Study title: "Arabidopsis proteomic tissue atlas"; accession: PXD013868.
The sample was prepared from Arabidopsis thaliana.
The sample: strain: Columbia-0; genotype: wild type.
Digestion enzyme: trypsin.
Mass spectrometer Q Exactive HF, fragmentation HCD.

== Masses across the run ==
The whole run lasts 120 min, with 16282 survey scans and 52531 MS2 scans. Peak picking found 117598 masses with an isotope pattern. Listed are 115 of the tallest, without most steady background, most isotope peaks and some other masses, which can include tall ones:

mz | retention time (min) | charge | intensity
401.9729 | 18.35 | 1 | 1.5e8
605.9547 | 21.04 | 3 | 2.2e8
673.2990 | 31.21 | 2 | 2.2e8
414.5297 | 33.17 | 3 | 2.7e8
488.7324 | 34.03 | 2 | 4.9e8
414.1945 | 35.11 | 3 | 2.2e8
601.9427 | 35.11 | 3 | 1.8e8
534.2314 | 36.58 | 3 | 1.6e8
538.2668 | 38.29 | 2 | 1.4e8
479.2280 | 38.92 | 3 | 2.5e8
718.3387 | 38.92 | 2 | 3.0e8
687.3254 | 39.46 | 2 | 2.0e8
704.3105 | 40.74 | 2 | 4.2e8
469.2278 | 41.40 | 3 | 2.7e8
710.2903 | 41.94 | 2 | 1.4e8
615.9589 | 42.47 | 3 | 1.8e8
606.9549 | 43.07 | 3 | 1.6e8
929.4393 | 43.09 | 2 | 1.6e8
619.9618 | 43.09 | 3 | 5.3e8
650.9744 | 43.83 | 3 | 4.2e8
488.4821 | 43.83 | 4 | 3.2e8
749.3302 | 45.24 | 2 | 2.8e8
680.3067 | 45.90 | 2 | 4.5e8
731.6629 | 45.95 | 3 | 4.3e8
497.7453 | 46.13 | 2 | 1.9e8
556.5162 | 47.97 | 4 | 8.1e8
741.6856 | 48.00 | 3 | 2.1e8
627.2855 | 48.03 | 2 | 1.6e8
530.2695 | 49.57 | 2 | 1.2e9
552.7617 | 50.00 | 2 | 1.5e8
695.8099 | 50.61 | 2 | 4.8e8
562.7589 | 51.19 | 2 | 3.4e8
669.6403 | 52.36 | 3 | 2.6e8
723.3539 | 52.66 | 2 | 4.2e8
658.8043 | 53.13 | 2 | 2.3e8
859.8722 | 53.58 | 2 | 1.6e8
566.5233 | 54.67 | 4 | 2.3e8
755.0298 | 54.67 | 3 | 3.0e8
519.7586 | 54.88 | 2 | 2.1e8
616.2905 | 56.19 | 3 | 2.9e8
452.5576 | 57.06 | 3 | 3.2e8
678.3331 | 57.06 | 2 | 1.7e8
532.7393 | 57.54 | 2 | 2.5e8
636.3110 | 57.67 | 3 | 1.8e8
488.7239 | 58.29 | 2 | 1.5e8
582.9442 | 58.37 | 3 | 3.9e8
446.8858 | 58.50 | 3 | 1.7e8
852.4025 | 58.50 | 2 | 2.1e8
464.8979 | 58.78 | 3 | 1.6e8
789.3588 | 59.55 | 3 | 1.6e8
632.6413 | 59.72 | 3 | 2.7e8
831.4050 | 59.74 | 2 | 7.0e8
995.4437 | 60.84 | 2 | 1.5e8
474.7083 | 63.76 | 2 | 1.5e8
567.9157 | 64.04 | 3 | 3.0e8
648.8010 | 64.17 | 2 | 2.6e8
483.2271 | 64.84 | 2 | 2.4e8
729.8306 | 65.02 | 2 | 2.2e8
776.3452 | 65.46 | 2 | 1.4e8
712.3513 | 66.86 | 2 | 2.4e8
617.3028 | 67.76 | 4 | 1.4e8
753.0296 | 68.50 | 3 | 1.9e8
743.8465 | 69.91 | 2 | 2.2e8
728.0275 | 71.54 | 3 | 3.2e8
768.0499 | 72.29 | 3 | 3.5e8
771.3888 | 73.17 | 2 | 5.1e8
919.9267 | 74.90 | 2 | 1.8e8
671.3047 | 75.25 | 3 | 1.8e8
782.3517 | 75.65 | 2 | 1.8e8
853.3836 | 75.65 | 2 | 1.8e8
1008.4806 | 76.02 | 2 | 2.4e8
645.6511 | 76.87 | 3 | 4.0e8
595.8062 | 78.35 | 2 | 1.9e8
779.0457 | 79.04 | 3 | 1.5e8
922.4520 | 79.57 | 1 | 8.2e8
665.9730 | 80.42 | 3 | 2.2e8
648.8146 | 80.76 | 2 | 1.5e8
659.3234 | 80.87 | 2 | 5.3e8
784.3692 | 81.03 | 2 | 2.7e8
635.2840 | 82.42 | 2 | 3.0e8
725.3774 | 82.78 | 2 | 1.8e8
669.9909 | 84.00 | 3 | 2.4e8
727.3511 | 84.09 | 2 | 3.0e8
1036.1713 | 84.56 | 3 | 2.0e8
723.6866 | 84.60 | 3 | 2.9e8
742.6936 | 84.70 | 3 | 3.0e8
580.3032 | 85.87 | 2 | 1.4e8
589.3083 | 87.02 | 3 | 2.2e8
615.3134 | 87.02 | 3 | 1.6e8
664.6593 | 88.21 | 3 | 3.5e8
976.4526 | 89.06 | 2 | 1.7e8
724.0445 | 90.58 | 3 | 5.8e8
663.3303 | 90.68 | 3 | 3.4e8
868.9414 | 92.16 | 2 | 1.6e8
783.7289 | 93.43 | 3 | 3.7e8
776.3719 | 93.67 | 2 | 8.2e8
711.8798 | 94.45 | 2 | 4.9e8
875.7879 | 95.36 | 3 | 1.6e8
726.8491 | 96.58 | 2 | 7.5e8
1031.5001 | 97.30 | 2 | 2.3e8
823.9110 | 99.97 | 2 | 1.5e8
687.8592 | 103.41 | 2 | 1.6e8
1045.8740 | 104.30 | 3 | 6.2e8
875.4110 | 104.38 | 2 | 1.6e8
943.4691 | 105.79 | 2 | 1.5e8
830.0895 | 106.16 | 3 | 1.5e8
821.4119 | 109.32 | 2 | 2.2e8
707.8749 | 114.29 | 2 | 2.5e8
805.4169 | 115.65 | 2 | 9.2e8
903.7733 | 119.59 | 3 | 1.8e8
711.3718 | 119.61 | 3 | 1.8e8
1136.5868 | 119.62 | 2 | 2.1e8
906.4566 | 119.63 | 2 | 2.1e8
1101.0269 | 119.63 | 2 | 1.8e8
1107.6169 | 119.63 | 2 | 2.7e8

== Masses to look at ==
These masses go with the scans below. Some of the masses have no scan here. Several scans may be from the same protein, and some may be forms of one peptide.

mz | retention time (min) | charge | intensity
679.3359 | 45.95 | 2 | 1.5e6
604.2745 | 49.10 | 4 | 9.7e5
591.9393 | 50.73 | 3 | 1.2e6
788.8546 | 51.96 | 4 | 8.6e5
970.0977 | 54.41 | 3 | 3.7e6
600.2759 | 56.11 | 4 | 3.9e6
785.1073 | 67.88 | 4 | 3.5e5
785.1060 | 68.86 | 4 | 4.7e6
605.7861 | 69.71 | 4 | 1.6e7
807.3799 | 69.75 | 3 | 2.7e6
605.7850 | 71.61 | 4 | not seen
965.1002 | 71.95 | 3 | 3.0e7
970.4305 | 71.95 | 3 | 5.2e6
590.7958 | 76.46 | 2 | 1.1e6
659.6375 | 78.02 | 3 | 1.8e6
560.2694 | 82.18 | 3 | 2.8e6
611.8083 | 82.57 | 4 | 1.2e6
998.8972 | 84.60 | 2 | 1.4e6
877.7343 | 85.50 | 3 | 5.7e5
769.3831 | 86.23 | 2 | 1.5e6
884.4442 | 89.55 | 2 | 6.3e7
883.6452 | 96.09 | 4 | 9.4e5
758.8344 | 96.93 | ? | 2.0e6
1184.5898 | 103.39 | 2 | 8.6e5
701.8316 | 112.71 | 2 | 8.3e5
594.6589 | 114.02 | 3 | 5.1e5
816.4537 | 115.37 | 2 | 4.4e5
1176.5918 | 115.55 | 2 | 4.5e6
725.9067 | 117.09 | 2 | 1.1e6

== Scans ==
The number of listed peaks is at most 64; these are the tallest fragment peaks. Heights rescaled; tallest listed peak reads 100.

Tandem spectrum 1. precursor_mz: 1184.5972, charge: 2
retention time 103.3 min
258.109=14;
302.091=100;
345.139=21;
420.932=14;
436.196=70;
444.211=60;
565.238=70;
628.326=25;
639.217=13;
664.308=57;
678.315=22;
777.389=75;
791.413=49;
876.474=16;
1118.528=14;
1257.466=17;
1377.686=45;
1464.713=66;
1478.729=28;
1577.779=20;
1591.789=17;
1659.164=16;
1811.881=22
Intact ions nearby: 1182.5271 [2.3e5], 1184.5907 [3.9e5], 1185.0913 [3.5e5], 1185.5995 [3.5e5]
Ion assignments: y4 (436.20); y5 (565.24); y6 (664.31); y7 (777.39); y8 (876.47); y13 (1377.69); y14 (1464.71); y15 (1577.78); y17 (1811.88); b4 (444.21); b6 (628.33); b15 (1591.79); QE internal (258.11); SQE internal (345.14)
Assignment: VSQELAYLSSDADLVIVEGM(ox)GR
Confidence: highly likely

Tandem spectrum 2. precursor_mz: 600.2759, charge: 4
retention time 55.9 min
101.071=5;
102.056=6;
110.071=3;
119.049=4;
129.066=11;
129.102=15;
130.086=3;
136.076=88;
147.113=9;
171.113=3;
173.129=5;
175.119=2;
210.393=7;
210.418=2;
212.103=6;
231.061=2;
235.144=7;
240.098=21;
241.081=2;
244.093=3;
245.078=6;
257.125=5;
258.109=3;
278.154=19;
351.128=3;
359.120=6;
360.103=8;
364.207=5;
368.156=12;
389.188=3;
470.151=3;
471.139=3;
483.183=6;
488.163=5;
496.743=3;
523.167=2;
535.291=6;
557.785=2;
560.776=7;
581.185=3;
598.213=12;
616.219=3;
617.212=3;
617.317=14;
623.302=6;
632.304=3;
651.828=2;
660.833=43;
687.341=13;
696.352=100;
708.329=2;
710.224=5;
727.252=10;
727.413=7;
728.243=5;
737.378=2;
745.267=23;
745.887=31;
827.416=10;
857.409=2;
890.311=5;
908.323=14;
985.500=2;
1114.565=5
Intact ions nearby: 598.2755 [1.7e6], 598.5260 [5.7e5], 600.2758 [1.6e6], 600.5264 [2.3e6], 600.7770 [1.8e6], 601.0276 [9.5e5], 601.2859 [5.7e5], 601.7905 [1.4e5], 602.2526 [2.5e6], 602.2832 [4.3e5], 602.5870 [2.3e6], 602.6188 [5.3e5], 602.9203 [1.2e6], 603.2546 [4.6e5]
Ion assignments: y1 (147.11); y2 (278.15); y4 (535.29); y8++ (496.74); y9++ (560.78); y10++ (617.32); y11++ (660.83); y12++ (696.35); y13++ (745.89); y14++ (827.42); b2 (258.11); b5 (616.22); b6 (745.27); b7 (908.32); y1-H2O (129.10); y1-NH3 (130.09); y3-H2O (389.19); y5-H2O (632.30); y11-H2O++ (651.83); y12-H2O++ (687.34); y13-NH3++ (737.38); b2-H2O (240.10); b2-NH3 (241.08); b3-H2O (368.16); b4-H2O (483.18); b5-H2O (598.21); b6-H2O (727.25); b6-NH3 (728.24); b7-H2O (890.31); a1 (102.06); VA internal (171.11); DD internal (231.06); QD internal (244.09); DE internal (245.08); QQ internal (257.13); QDD internal (359.12); DDE internal (360.10); QDDE internal (488.16); DDEY internal (523.17); immonium Q (101.07); immonium Y (136.08)
Assignment: EQQDDEYVASLQADRDKEMK
Confidence: almost certain

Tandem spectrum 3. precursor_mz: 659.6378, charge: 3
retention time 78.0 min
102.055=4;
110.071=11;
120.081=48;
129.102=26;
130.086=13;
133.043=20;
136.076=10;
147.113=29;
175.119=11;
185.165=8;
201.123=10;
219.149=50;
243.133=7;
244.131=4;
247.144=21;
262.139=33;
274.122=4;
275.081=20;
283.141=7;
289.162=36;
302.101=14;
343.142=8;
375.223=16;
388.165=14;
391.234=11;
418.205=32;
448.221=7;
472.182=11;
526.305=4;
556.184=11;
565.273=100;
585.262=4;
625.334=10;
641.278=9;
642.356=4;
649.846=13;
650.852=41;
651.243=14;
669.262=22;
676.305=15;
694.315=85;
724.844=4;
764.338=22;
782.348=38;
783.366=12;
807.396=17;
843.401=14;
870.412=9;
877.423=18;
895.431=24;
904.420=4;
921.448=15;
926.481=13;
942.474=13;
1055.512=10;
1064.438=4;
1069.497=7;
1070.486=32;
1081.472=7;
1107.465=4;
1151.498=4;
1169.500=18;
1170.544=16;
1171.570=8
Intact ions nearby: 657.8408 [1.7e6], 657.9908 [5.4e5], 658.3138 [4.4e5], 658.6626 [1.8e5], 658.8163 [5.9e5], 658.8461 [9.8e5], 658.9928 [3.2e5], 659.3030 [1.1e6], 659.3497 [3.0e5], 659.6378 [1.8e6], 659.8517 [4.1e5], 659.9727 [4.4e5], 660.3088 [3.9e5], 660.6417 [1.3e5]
Ion assignments: y1 (175.12); y3 (289.16); y4 (418.21); y5 (565.27); y5++ (283.14); y6 (694.32); y7 (807.40); y8 (921.45); y9 (1081.47); b4 (556.18); b5 (669.26); b6 (782.35); b7 (895.43); b7++ (448.22); b9 (1169.50); b9++ (585.26); y6-H2O (676.31); y8-NH3 (904.42); y9-NH3 (1064.44); b6-H2O (764.34); b7-H2O (877.42); b9-H2O (1151.50); a1 (102.06); LE internal (243.13); IC(cam) internal (274.12); C(cam)N internal (275.08); IC(cam)N internal (388.17); immonium H (110.07); immonium F (120.08); immonium C(cam) (133.04)
Assignment: EC(cam)EHIIIC(cam)NLEFEGGR at M+1
Confidence: almost certain

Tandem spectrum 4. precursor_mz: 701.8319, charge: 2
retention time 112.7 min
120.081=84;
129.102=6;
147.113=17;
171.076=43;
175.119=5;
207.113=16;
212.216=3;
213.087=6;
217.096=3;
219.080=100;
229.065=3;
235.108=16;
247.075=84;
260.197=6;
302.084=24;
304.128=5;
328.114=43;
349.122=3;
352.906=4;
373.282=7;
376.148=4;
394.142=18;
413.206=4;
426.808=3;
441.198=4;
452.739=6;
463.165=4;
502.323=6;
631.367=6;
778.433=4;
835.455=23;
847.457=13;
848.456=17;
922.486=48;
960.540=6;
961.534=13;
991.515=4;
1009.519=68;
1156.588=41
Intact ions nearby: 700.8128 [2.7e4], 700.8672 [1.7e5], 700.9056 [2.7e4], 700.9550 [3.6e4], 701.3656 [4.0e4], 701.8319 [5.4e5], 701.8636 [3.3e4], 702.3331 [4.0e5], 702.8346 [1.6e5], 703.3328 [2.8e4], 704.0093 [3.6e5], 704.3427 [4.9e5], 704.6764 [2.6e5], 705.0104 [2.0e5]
Ion assignments: y1 (147.11); y2 (260.20); y3 (373.28); y4 (502.32); y5 (631.37); y6 (778.43); y7 (835.46); y8 (922.49); y9 (1009.52); y10 (1156.59); b2 (247.08); b3 (394.14); y1-H2O (129.10); y8-H2O++ (452.74); y9-H2O (991.52); b2-H2O (229.07); b4-H2O (463.17); a2 (219.08); FS-CO internal (207.11); FS-H2O internal (217.10); FS internal (235.11); immonium F (120.08)
Assignment: DMFSSGFEELLK
Confidence: almost certain

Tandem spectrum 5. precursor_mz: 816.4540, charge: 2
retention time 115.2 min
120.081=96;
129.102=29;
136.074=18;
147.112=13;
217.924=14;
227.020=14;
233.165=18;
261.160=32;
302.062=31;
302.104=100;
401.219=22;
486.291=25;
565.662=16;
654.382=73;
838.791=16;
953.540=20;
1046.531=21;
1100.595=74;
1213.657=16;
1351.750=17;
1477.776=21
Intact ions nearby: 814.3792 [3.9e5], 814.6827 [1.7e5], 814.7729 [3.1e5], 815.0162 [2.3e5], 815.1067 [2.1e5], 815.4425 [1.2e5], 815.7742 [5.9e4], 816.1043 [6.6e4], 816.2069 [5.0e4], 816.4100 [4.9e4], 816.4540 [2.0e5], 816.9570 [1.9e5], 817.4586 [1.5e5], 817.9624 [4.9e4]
Ion assignments: y1 (147.11); y4 (486.29); y6 (654.38); y10 (1100.60); b2 (261.16); y1-H2O (129.10); b4-H2O (401.22); a2 (233.17); immonium F (120.08)
Assignment: FLSAIFADIPAPELK
Confidence: highly likely

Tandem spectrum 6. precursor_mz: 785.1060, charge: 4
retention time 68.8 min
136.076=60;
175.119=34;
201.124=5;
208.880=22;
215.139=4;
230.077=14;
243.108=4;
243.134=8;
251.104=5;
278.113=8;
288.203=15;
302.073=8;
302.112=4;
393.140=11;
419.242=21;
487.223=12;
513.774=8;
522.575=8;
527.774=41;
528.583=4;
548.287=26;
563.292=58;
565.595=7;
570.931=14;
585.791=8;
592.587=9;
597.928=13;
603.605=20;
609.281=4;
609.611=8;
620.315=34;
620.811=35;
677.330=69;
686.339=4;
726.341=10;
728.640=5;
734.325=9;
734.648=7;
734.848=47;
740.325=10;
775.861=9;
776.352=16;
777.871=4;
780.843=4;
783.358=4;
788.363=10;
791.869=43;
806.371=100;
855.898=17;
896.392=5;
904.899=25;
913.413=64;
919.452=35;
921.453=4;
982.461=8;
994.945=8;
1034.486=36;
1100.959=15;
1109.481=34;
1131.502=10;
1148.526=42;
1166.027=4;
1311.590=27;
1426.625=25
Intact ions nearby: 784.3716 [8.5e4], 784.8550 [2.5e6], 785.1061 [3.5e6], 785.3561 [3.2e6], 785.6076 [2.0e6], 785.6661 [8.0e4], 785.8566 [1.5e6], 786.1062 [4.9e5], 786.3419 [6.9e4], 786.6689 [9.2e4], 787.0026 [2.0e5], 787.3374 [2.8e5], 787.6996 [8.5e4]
Ion assignments: y1 (175.12); y2 (288.20); y3 (419.24); y4 (548.29); y5 (677.33); y6 (806.37); y7 (919.45); y8 (1034.49); y9 (1148.53); y10 (1311.59); y11 (1426.63); b4 (487.22); b10++ (527.77); b11++ (563.29); b12++ (620.32); b14++ (734.85); b15++ (791.87); b16++ (855.90); b16+++ (570.93); b17++ (913.41); b17+++ (609.28); b18++ (994.95); b20++ (1109.48); b21++ (1166.03); y6-H2O (788.36); y9-NH3 (1131.50); b14-NH3++ (726.34); b15-NH3++ (783.36); b17-NH3++ (904.90); b20-NH3++ (1100.96); IE-CO internal (215.14); NN(deam) internal (230.08); NQ internal (243.11); IE internal (243.13); YN internal (278.11); DYN internal (393.14); immonium Y (136.08); b17+++ M+1 (609.61)
Assignment: SRQDRPAGSVANNN(deam)NQDYNDIEEEMIR at M+1
Confidence: less likely
Not ruled out: SRQDRPAGSVANN(deam)NNQDYNDIEEEMIR at M+1 (less likely); SRQDRPAGSVAN(deam)NNNQDYNDIEEEMIR at M+1 (less likely)

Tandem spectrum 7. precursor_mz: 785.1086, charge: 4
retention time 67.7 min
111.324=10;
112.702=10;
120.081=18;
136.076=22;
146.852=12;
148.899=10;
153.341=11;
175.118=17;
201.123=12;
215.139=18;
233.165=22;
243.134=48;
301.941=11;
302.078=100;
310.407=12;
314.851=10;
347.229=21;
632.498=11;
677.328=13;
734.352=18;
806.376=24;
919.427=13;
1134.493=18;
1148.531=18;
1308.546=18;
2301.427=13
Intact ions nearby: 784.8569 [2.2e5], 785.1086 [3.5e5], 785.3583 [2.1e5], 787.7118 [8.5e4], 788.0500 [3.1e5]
Ion assignments: y1 (175.12); y5 (677.33); y6 (806.38); y9 (1148.53); y19++ (1134.49); b14++ (734.35); immonium Y (136.08)
Assignment: SRQDRPAGSVANNNNQDYNDIEEEMIR at M+2
Confidence: about even
Not ruled out: SRQDRPAGSVANNNN(deam)QDYNDIEEEMIR at M+1 (less likely)
Deamidation and a 13C precursor both add about 1 Da.

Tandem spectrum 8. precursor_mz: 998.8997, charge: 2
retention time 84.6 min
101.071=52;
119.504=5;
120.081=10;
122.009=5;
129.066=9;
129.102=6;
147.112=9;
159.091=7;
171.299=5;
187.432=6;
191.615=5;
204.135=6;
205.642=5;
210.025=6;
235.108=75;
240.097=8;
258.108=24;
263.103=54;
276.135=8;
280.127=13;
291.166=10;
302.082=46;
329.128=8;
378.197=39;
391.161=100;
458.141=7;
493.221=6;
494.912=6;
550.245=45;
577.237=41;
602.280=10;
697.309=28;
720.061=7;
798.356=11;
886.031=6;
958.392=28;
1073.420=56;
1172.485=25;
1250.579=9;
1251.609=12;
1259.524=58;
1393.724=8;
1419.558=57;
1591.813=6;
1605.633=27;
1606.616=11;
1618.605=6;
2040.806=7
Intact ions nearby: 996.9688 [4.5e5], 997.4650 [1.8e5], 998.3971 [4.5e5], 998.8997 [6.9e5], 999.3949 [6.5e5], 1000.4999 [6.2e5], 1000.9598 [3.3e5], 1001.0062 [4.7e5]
Ion assignments: y1 (147.11); y2 (204.14); y3 (291.17); y4 (378.20); y5 (493.22); y6 (550.25); y7 (697.31); y8 (798.36); y9 (958.39); y10 (1073.42); y11 (1172.49); y12 (1259.52); y13 (1419.56); y14 (1605.63); b2 (263.10); b3 (391.16); b4 (577.24); b13 (1618.61); y1-H2O (129.10); a2 (235.11); FQ internal (276.14); immonium Q (101.07); immonium F (120.08); immonium W (159.09)
Assignment: DFQWC(cam)SVDC(cam)TFGDSSGK at M+1
Confidence: almost certain

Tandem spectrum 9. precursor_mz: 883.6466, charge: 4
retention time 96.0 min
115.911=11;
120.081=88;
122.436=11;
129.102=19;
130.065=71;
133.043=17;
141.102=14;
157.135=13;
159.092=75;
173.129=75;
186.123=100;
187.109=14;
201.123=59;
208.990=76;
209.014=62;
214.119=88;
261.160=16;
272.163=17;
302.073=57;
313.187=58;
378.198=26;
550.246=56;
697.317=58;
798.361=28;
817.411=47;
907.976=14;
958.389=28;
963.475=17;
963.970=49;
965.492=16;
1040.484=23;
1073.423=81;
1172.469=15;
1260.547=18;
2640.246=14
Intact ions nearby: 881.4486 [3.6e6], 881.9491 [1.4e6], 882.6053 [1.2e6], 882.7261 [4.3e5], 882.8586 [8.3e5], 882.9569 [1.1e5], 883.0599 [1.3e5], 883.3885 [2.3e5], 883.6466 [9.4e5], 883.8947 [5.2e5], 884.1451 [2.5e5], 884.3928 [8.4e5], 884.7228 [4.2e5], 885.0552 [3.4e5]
Ion assignments: y4 (378.20); y6 (550.25); y7 (697.32); y8 (798.36); y9 (958.39); y10 (1073.42); y11 (1172.47); b7 (817.41); b17++ (963.48); y1-H2O (129.10); y2-H2O (186.12); y2-NH3 (187.11); immonium F (120.08); immonium C(cam) (133.04); immonium W (159.09); b17++ M+1 (963.97)
Assignment: DFTKDPIFISGGEKDFQWC(cam)SVDC(cam)TFGDSSGK at M+1
Confidence: highly likely

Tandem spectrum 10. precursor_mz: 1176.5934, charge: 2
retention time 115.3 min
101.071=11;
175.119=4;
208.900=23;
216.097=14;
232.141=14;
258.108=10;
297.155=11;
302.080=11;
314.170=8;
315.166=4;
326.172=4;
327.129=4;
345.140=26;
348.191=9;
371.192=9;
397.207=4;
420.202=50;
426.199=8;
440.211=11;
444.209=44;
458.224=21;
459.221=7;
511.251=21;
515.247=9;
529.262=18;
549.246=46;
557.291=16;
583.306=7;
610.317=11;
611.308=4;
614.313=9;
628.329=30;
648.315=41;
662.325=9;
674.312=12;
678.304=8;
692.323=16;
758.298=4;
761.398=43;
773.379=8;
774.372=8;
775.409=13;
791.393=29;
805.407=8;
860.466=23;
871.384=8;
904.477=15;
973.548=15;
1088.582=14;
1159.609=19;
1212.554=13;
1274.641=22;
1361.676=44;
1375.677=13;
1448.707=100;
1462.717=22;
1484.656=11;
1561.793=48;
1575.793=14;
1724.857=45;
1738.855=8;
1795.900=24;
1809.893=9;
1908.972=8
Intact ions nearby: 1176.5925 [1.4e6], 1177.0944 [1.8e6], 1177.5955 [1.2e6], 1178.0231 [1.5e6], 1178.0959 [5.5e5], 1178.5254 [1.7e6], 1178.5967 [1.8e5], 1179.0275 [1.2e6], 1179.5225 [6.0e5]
Compared with scan 1, this peptide measures about 16.01 Da lighter. Shared peaks include scan 1's b4 and b6. Moved by the same mass: scan 1's y6 to 648.32, y7 to 761.40, y8 to 860.47, y13 to 1361.68, y14 to 1448.71.
Ion assignments: y1 (175.12); y2 (232.14); y4 (420.20); y5 (549.25); y6 (648.32); y7 (761.40); y8 (860.47); y9 (973.55); y10 (1088.58); y11 (1159.61); y12 (1274.64); y13 (1361.68); y14 (1448.71); y15 (1561.79); y16 (1724.86); y17 (1795.90); y18 (1908.97); b3 (315.17); b4 (444.21); b5 (557.29); b6 (628.33); b7 (791.39); b8 (904.48); b3-H2O (297.16); b4-H2O (426.20); b6-H2O (610.32); b6-NH3 (611.31); b7-H2O (773.38); b7-NH3 (774.37); SQ internal (216.10); QE internal (258.11); ELA internal (314.17); SQE-H2O internal (327.13); SQE internal (345.14); LAY internal (348.19); QEL internal (371.19); SQEL internal (458.22); immonium Q (101.07)
Assignment: VSQELAYLSSDADLVIVEGMGR
Confidence: almost certain

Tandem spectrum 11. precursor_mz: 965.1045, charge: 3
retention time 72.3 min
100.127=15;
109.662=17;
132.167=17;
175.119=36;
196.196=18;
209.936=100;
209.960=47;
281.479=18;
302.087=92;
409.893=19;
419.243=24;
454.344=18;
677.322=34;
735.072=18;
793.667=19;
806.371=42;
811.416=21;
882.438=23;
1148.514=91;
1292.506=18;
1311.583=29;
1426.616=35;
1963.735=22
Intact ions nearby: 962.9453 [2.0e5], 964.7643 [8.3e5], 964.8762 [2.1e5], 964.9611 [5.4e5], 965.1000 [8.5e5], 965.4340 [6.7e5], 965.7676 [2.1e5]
Ion assignments: y1 (175.12); y3 (419.24); y5 (677.32); y6 (806.37); y9 (1148.51); y10 (1311.58); y11 (1426.62); b8 (811.42); b9 (882.44)
Assignment: QDRPAGSVANNNNQDYNDIEEEMIR at M+1
Confidence: more likely than not

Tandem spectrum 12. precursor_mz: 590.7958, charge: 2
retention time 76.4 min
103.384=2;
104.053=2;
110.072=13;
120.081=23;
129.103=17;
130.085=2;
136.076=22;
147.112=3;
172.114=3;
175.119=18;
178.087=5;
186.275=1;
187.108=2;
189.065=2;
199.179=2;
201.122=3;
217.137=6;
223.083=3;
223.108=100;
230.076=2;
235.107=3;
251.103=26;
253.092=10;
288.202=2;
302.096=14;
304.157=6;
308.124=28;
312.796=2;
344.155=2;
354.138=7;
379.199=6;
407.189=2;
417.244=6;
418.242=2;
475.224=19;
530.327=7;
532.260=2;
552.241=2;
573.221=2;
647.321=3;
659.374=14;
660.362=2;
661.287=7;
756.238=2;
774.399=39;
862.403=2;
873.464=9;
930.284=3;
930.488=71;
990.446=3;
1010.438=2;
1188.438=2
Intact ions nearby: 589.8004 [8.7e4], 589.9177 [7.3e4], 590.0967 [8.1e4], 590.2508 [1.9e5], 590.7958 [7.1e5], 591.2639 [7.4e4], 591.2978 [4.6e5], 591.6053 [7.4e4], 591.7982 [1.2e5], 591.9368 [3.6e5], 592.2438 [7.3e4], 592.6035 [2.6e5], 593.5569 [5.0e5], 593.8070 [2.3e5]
Ion assignments: y1 (175.12); y2 (304.16); y3 (417.24); y4 (530.33); y5 (659.37); y6 (774.40); y7 (873.46); y8 (930.49); b2 (251.10); b3 (308.12); b4 (407.19); a2 (223.11); a4 (379.20); immonium Y (136.08)
Assignment: SYGVDELLER
Confidence: almost certain

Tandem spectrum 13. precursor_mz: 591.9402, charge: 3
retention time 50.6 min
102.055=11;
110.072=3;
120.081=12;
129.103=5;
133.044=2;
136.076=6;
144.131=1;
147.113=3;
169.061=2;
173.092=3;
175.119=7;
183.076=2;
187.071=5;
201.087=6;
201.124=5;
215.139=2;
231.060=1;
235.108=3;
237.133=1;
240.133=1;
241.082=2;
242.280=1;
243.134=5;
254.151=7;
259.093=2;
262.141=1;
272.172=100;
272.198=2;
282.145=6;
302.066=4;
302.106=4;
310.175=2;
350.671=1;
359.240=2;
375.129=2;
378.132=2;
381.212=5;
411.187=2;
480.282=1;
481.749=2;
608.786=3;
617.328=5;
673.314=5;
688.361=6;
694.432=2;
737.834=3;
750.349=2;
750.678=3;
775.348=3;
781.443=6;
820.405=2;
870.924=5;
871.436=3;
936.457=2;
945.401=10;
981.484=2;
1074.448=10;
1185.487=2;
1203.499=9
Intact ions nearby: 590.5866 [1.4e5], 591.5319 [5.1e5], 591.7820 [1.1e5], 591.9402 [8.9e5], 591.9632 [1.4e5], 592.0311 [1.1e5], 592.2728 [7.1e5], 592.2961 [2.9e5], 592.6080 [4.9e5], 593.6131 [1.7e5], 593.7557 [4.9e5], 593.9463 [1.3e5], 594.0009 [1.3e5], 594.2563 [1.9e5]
Ion assignments: y1 (175.12); y2 (272.17); y6 (775.35); y10++ (608.79); y11++ (673.31); y12++ (737.83); b2 (187.07); b2-H2O (169.06); b3-H2O (282.15); b4-H2O (411.19); a1 (102.06); LE-CO internal (215.14); EE-H2O internal (241.08); LE internal (243.13); EE internal (259.09); immonium C(cam) (133.04)
Assignment: EGLEEGRVEEC(cam)VDPR
Confidence: almost certain

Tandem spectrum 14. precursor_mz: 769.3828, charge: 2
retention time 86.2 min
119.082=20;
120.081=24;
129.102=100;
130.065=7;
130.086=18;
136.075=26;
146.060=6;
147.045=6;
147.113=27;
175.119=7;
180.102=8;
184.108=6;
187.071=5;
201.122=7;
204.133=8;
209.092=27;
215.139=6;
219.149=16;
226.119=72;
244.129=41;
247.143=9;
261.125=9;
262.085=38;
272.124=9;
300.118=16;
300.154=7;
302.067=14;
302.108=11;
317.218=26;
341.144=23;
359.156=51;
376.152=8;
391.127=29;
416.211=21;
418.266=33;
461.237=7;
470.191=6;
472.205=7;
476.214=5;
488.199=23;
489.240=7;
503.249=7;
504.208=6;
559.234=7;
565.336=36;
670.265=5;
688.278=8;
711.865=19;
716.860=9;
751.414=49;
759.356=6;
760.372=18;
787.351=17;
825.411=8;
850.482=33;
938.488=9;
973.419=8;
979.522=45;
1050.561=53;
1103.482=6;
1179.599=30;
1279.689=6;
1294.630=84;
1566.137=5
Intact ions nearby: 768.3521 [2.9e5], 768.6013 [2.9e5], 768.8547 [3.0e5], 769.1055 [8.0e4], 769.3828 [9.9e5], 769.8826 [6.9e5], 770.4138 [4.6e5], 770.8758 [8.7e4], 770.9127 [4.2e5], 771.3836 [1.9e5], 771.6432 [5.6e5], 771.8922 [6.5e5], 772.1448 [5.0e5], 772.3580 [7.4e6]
Ion assignments: y1 (147.11); y3 (317.22); y4 (418.27); y5 (565.34); y6 (751.41); y7 (850.48); y8 (979.52); y9 (1050.56); y10 (1179.60); y11 (1294.63); y12++ (711.87); b2 (244.13); b3 (359.16); b4 (488.20); b5 (559.23); b6 (688.28); b7 (787.35); b8 (973.42); y1-H2O (129.10); y1-NH3 (130.09); b2-H2O (226.12); b3-H2O (341.14); b4-H2O (470.19); b6-H2O (670.27); a7 (759.36); prec-H2O++ (760.37); AEV internal (300.15); immonium F (120.08)
Assignment: DKDEAEVWFTGLK
Confidence: almost certain

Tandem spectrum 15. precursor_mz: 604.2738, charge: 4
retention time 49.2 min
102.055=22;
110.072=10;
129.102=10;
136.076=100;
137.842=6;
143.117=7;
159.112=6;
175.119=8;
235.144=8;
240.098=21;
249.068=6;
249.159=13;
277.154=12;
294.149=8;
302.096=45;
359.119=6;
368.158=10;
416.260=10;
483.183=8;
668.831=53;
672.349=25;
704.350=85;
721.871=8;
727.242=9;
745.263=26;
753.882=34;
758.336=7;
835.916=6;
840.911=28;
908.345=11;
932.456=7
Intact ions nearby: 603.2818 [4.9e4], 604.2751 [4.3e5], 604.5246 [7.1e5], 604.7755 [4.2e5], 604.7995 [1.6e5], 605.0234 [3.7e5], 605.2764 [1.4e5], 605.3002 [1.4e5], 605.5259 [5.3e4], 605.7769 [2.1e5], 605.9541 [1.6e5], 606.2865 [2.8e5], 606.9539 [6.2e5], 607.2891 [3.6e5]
Relative to scan 2, this peptide measures about 15.99 Da heavier. Recurring here: that scan's b6. Shifted by that mass, divided by the ion's charge: scan 2's y2 to 294.15, y11++ to 668.83, y12++ to 704.35, y13++ to 753.88.
Ion assignments: y2 (294.15); y11++ (668.83); y12++ (704.35); y13++ (753.88); b6 (745.26); y1-H2O (129.10); y12-CH4SO++ (672.35); b2-H2O (240.10); b3-H2O (368.16); b4-H2O (483.18); a1 (102.06); QDD internal (359.12); immonium Y (136.08)
Assignment: EQQDDEYVASLQADRDKEM(ox)K
Confidence: highly likely

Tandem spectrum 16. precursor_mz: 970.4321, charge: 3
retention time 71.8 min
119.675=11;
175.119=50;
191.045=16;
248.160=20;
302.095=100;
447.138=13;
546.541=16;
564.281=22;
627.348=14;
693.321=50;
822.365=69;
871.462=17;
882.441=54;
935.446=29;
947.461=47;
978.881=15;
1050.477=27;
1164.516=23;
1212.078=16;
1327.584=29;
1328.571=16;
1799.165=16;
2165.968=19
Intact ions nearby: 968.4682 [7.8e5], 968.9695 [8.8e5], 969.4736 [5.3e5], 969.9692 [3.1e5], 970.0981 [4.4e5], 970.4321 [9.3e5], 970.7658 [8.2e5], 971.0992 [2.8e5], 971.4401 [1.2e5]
Ion assignments: y1 (175.12); y4 (564.28); y5 (693.32); y6 (822.37); y7 (935.45); y8 (1050.48); y9 (1164.52); y10 (1327.58); b9 (882.44)
Assignment: QDRPAGSVANNNNQDYNDIEEEM(ox)IR at M+1
Confidence: highly likely

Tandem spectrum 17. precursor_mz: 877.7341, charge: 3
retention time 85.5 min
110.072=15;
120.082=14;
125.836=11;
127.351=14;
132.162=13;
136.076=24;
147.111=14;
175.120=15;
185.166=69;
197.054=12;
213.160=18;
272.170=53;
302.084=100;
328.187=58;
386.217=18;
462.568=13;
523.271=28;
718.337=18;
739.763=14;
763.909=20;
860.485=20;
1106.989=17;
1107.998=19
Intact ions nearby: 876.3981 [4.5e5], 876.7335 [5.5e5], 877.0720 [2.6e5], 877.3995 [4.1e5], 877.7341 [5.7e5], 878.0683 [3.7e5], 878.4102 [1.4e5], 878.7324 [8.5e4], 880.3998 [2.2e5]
Ion assignments: y1 (175.12); y2 (272.17); y3 (386.22); y4 (523.27); b2 (213.16); b3 (328.19); a2 (185.17); immonium H (110.07)
Assignment: IVDAC(cam)EAN(deam)GVQIM(ox)DGTMWVHNPR at M+1
Confidence: more likely than not
Not ruled out: IVDAC(cam)EANGVQIM(ox)DGTMWVHNPR at M+2 (less likely); IVDAC(cam)EANGVQIMDGTM(ox)WVHNPR at M+2 (less likely)

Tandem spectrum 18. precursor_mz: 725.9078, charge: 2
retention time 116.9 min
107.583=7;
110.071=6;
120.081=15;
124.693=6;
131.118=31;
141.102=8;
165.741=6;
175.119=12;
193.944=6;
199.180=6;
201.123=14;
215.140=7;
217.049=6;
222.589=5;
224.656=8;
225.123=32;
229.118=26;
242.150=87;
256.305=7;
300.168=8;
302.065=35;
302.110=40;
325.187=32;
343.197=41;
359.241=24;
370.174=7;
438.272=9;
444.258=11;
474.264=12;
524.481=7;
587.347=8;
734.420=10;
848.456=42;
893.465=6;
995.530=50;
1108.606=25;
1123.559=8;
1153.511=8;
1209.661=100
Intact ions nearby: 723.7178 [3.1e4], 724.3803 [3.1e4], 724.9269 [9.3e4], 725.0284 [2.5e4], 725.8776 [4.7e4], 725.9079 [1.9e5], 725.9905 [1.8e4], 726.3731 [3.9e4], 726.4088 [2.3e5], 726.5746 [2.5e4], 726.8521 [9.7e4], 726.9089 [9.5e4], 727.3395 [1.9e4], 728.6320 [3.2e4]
Ion assignments: y1 (175.12); y3 (359.24); y4 (474.26); y5 (587.35); y6 (734.42); y7 (848.46); y8 (995.53); y9 (1108.61); y10 (1209.66); b2 (242.15); b3 (343.20); b2-NH3 (225.12); b3-H2O (325.19); b4-H2O (438.27); ID-CO internal (201.12); TL internal (215.14); ID internal (229.12); immonium F (120.08)
Assignment: LQTLFNFIDIAR
Confidence: almost certain

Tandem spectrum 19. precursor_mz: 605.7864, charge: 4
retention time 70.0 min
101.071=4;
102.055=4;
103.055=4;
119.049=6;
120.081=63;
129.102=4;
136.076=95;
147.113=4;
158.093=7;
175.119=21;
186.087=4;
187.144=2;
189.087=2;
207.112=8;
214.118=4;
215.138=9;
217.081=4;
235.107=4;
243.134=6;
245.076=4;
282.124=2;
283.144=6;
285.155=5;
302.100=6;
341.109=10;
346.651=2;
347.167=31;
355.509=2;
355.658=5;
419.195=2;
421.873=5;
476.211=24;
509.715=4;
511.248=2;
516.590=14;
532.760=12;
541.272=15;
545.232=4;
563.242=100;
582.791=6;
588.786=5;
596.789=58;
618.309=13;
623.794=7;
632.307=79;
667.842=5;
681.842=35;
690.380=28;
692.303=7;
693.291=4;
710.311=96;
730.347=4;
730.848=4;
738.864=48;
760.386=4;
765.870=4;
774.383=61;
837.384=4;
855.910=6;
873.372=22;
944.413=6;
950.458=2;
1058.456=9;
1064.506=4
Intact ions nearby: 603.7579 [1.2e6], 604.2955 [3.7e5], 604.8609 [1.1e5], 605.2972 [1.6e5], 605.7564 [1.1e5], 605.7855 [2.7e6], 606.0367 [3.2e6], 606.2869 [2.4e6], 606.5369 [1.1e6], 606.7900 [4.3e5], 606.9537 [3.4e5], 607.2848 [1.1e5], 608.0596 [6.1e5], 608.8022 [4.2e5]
Ion assignments: y1 (175.12); y3 (347.17); y4 (476.21); y5 (563.24); y5++ (282.12); y6 (710.31); y6++ (355.66); y7 (873.37); y8 (944.41); y9 (1058.46); b2 (243.13); b7 (837.38); b7++ (419.20); b9 (1064.51); b9++ (532.76); b9+++ (355.51); b10++ (596.79); b11++ (632.31); b11+++ (421.87); b12++ (681.84); b13++ (738.86); b14++ (774.38); b14+++ (516.59); b15++ (855.91); y1-NH3 (158.09); y5-H2O (545.23); y6-H2O (692.30); y6-NH3 (693.29); y6-H2O++ (346.65); b11-NH3++ (623.79); b13-NH3++ (730.35); b14-NH3++ (765.87); a2 (215.14); NA internal (186.09); SE-CO internal (189.09); AY-CO internal (207.11); VN internal (214.12); SE internal (217.08); AY internal (235.11); AVN internal (285.16); EGD internal (302.10); immonium Q (101.07); immonium E (102.06); immonium F (120.08); immonium Y (136.08); b13-NH3++ M+1 (730.85)
Assignment: LEEHRGDLNQAVNAYFSEGDR
Confidence: almost certain

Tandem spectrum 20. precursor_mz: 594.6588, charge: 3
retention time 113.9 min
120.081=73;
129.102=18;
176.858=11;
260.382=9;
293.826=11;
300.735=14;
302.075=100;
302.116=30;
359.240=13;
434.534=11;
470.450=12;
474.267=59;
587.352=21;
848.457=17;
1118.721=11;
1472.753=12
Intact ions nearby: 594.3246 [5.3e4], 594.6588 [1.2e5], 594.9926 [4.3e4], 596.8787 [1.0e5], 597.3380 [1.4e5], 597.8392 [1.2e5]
Ion assignments: y3 (359.24); y4 (474.27); y5 (587.35); y7 (848.46); immonium F (120.08)
Assignment: SDKLQTLFNFIDIAR at M+1
Confidence: highly likely

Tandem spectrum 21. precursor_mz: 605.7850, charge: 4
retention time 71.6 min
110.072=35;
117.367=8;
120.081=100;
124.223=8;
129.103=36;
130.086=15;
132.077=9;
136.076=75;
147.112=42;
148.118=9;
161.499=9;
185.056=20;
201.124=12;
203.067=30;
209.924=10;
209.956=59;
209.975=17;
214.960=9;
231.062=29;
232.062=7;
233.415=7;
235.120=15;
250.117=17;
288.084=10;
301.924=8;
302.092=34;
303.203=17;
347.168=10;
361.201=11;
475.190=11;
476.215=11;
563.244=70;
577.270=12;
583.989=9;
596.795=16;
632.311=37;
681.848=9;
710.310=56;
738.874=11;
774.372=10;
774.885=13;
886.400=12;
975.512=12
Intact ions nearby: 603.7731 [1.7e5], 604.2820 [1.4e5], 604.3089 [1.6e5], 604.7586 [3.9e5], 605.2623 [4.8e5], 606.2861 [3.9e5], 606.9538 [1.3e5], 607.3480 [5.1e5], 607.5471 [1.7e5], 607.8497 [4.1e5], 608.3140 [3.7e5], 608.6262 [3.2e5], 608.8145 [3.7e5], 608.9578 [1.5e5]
Same precursor as scan 19, but 2 min later. Recurring here: that scan's b11++, b12++, b13++, b14++, y3, y4, y5 and y6.
Ion assignments: y3 (347.17); y4 (476.22); y5 (563.24); y6 (710.31); b10++ (596.80); b11++ (632.31); b12++ (681.85); b13++ (738.87); b14++ (774.37); immonium H (110.07); immonium F (120.08); immonium Y (136.08)
Assignment: LEEHRGDLNQAVNAYFSEGDR
Confidence: highly likely

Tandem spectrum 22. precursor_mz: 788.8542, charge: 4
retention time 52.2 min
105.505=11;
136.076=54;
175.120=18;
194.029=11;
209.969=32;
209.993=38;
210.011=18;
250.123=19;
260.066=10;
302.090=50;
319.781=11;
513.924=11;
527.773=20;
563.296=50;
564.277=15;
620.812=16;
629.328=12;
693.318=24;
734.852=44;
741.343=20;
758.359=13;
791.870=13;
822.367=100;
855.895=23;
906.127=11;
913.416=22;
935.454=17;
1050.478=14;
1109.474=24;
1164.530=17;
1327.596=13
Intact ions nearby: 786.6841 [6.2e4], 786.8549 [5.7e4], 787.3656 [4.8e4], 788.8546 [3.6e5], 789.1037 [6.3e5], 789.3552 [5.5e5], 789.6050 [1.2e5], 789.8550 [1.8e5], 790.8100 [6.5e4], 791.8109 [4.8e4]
Ion assignments: y1 (175.12); y4 (564.28); y5 (693.32); y6 (822.37); y7 (935.45); y8 (1050.48); y9 (1164.53); y10 (1327.60); b10++ (527.77); b11++ (563.30); b12++ (620.81); b14++ (734.85); b15++ (791.87); b16++ (855.90); b17++ (913.42); b20++ (1109.47); y5-CH4SO (629.33); immonium Y (136.08)
Assignment: SRQDRPAGSVAN(deam)NNNQDYNDIEEEM(ox)IR
Confidence: more likely than not
Not ruled out: SRQDRPAGSVANNN(deam)NQDYNDIEEEM(ox)IR (less likely); SRQDRPAGSVANN(deam)NNQDYNDIEEEM(ox)IR (less likely)
Positional isomers that this scan does not fully resolve.

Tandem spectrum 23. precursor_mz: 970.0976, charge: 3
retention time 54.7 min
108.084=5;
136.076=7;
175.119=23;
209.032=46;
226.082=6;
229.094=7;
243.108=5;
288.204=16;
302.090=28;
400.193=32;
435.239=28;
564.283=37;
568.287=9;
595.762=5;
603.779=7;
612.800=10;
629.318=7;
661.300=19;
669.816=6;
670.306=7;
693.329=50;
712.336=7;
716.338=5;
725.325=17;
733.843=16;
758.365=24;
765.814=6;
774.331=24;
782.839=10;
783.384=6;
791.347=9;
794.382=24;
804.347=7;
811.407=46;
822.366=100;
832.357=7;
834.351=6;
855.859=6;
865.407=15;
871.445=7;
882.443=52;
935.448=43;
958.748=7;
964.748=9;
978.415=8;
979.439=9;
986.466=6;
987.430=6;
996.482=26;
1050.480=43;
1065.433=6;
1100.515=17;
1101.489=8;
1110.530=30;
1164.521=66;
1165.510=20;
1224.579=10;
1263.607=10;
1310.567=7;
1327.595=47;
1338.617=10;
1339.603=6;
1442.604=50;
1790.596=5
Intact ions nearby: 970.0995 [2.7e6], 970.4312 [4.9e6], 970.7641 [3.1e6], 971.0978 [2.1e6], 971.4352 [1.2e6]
Ion assignments: y1 (175.12); y2 (288.20); y3 (435.24); y4 (564.28); y5 (693.33); y6 (822.37); y7 (935.45); y8 (1050.48); y9 (1164.52); y10 (1327.60); y11 (1442.60); b3 (400.19); b5 (568.29); b7 (712.34); b8 (811.41); b9 (882.44); b10 (996.48); b11 (1110.53); b12 (1224.58); b12++ (612.80); b13 (1338.62); b13++ (669.82); b14++ (733.84); b15++ (791.35); b18++ (987.43); y6-CH4SO (758.37); y6-H2O (804.35); y10-NH3 (1310.57); y13-NH3++ (834.35); b2-H2O (226.08); b8-NH3 (794.38); b9-NH3 (865.41); b12-H2O++ (603.78); b13-NH3++ (661.30); b14-NH3++ (725.33); b15-NH3++ (782.84); b18-H2O++ (978.42); NN internal (229.09); NQ internal (243.11); immonium Y (136.08)
Assignment: QDRPAGSVANNNNQDYNDIEEEM(ox)IR
Confidence: almost certain

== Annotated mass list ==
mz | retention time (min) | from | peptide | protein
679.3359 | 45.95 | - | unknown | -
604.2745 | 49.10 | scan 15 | EQQDDEYVASLQADRDKEM(ox)K | PUX8
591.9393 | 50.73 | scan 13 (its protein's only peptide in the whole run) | EGLEEGRVEEC(cam)VDPR | PXC2 (rests on one peptide)
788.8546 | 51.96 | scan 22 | SRQDRPAGSVAN(deam)NNNQDYNDIEEEM(ox)IR (site uncertain) | PUX8
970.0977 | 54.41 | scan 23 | QDRPAGSVANNNNQDYNDIEEEM(ox)IR | PUX8
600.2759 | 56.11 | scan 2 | EQQDDEYVASLQADRDKEMK | PUX8
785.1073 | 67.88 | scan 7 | SRQDRPAGSVANNNNQDYNDIEEEMIR at M+2 (only a guess) | PUX8, if the peptide is right
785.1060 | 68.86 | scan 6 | SRQDRPAGSVANNN(deam)NQDYNDIEEEMIR at M+1 (uncertain) | PUX8
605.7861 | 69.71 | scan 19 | LEEHRGDLNQAVNAYFSEGDR | PUX8
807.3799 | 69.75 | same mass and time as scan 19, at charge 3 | LEEHRGDLNQAVNAYFSEGDR | PUX8
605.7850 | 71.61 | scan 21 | LEEHRGDLNQAVNAYFSEGDR | PUX8
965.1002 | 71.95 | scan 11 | QDRPAGSVANNNNQDYNDIEEEMIR at M+1 (uncertain) | PUX8, if the peptide is right
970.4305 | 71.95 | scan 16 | QDRPAGSVANNNNQDYNDIEEEM(ox)IR at M+1 | PUX8
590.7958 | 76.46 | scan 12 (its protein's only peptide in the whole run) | SYGVDELLER | IBS1 (rests on one peptide)
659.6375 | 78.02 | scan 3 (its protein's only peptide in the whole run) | EC(cam)EHIIIC(cam)NLEFEGGR at M+1 | T26I12.20 (rests on one peptide)
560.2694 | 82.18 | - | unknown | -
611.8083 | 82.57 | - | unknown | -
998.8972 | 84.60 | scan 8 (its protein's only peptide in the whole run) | DFQWC(cam)SVDC(cam)TFGDSSGK at M+1 | FUT12 (rests on one peptide)
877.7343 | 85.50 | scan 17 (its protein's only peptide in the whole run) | IVDAC(cam)EAN(deam)GVQIM(ox)DGTMWVHNPR at M+1 (modification uncertain) | At4g09670 (rests on one peptide)
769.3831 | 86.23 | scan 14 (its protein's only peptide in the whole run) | DKDEAEVWFTGLK | hypothetical protein (A0A7G2F6Y8) (rests on one peptide)
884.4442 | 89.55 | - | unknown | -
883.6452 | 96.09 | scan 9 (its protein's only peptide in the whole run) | DFTKDPIFISGGEKDFQWC(cam)SVDC(cam)TFGDSSGK at M+1 | FUT12 (rests on one peptide)
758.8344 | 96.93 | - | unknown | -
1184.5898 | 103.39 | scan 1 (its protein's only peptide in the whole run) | VSQELAYLSSDADLVIVEGM(ox)GR | At2g17340 (rests on one peptide)
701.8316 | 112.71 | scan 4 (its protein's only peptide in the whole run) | DMFSSGFEELLK | hypothetical protein (A0A7G2ECI9) (rests on one peptide)
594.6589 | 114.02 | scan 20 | SDKLQTLFNFIDIAR at M+1 | PUX8
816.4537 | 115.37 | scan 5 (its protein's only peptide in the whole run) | FLSAIFADIPAPELK | At3g27220 (rests on one peptide)
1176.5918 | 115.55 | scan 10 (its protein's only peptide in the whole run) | VSQELAYLSSDADLVIVEGMGR | At2g17340 (rests on one peptide)
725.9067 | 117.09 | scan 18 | LQTLFNFIDIAR | PUX8

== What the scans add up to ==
- Scans 2, 6, 15, 16, 18, 19, 20, 21, 22 and 23: 6 peptides of Plant UBX domain-containing protein 8 (PUX8, F4JPR7). These scans cover residues 27-47, 178-204, 405-424 and 506-520 of its 564 residues. Scans 7 and 11 may belong here too.
- Scans 8 and 9: 2 peptides of Putative fucosyltransferase-like protein (FUT12, Q9FX97). These scans cover residues 117-147 of its 513 residues.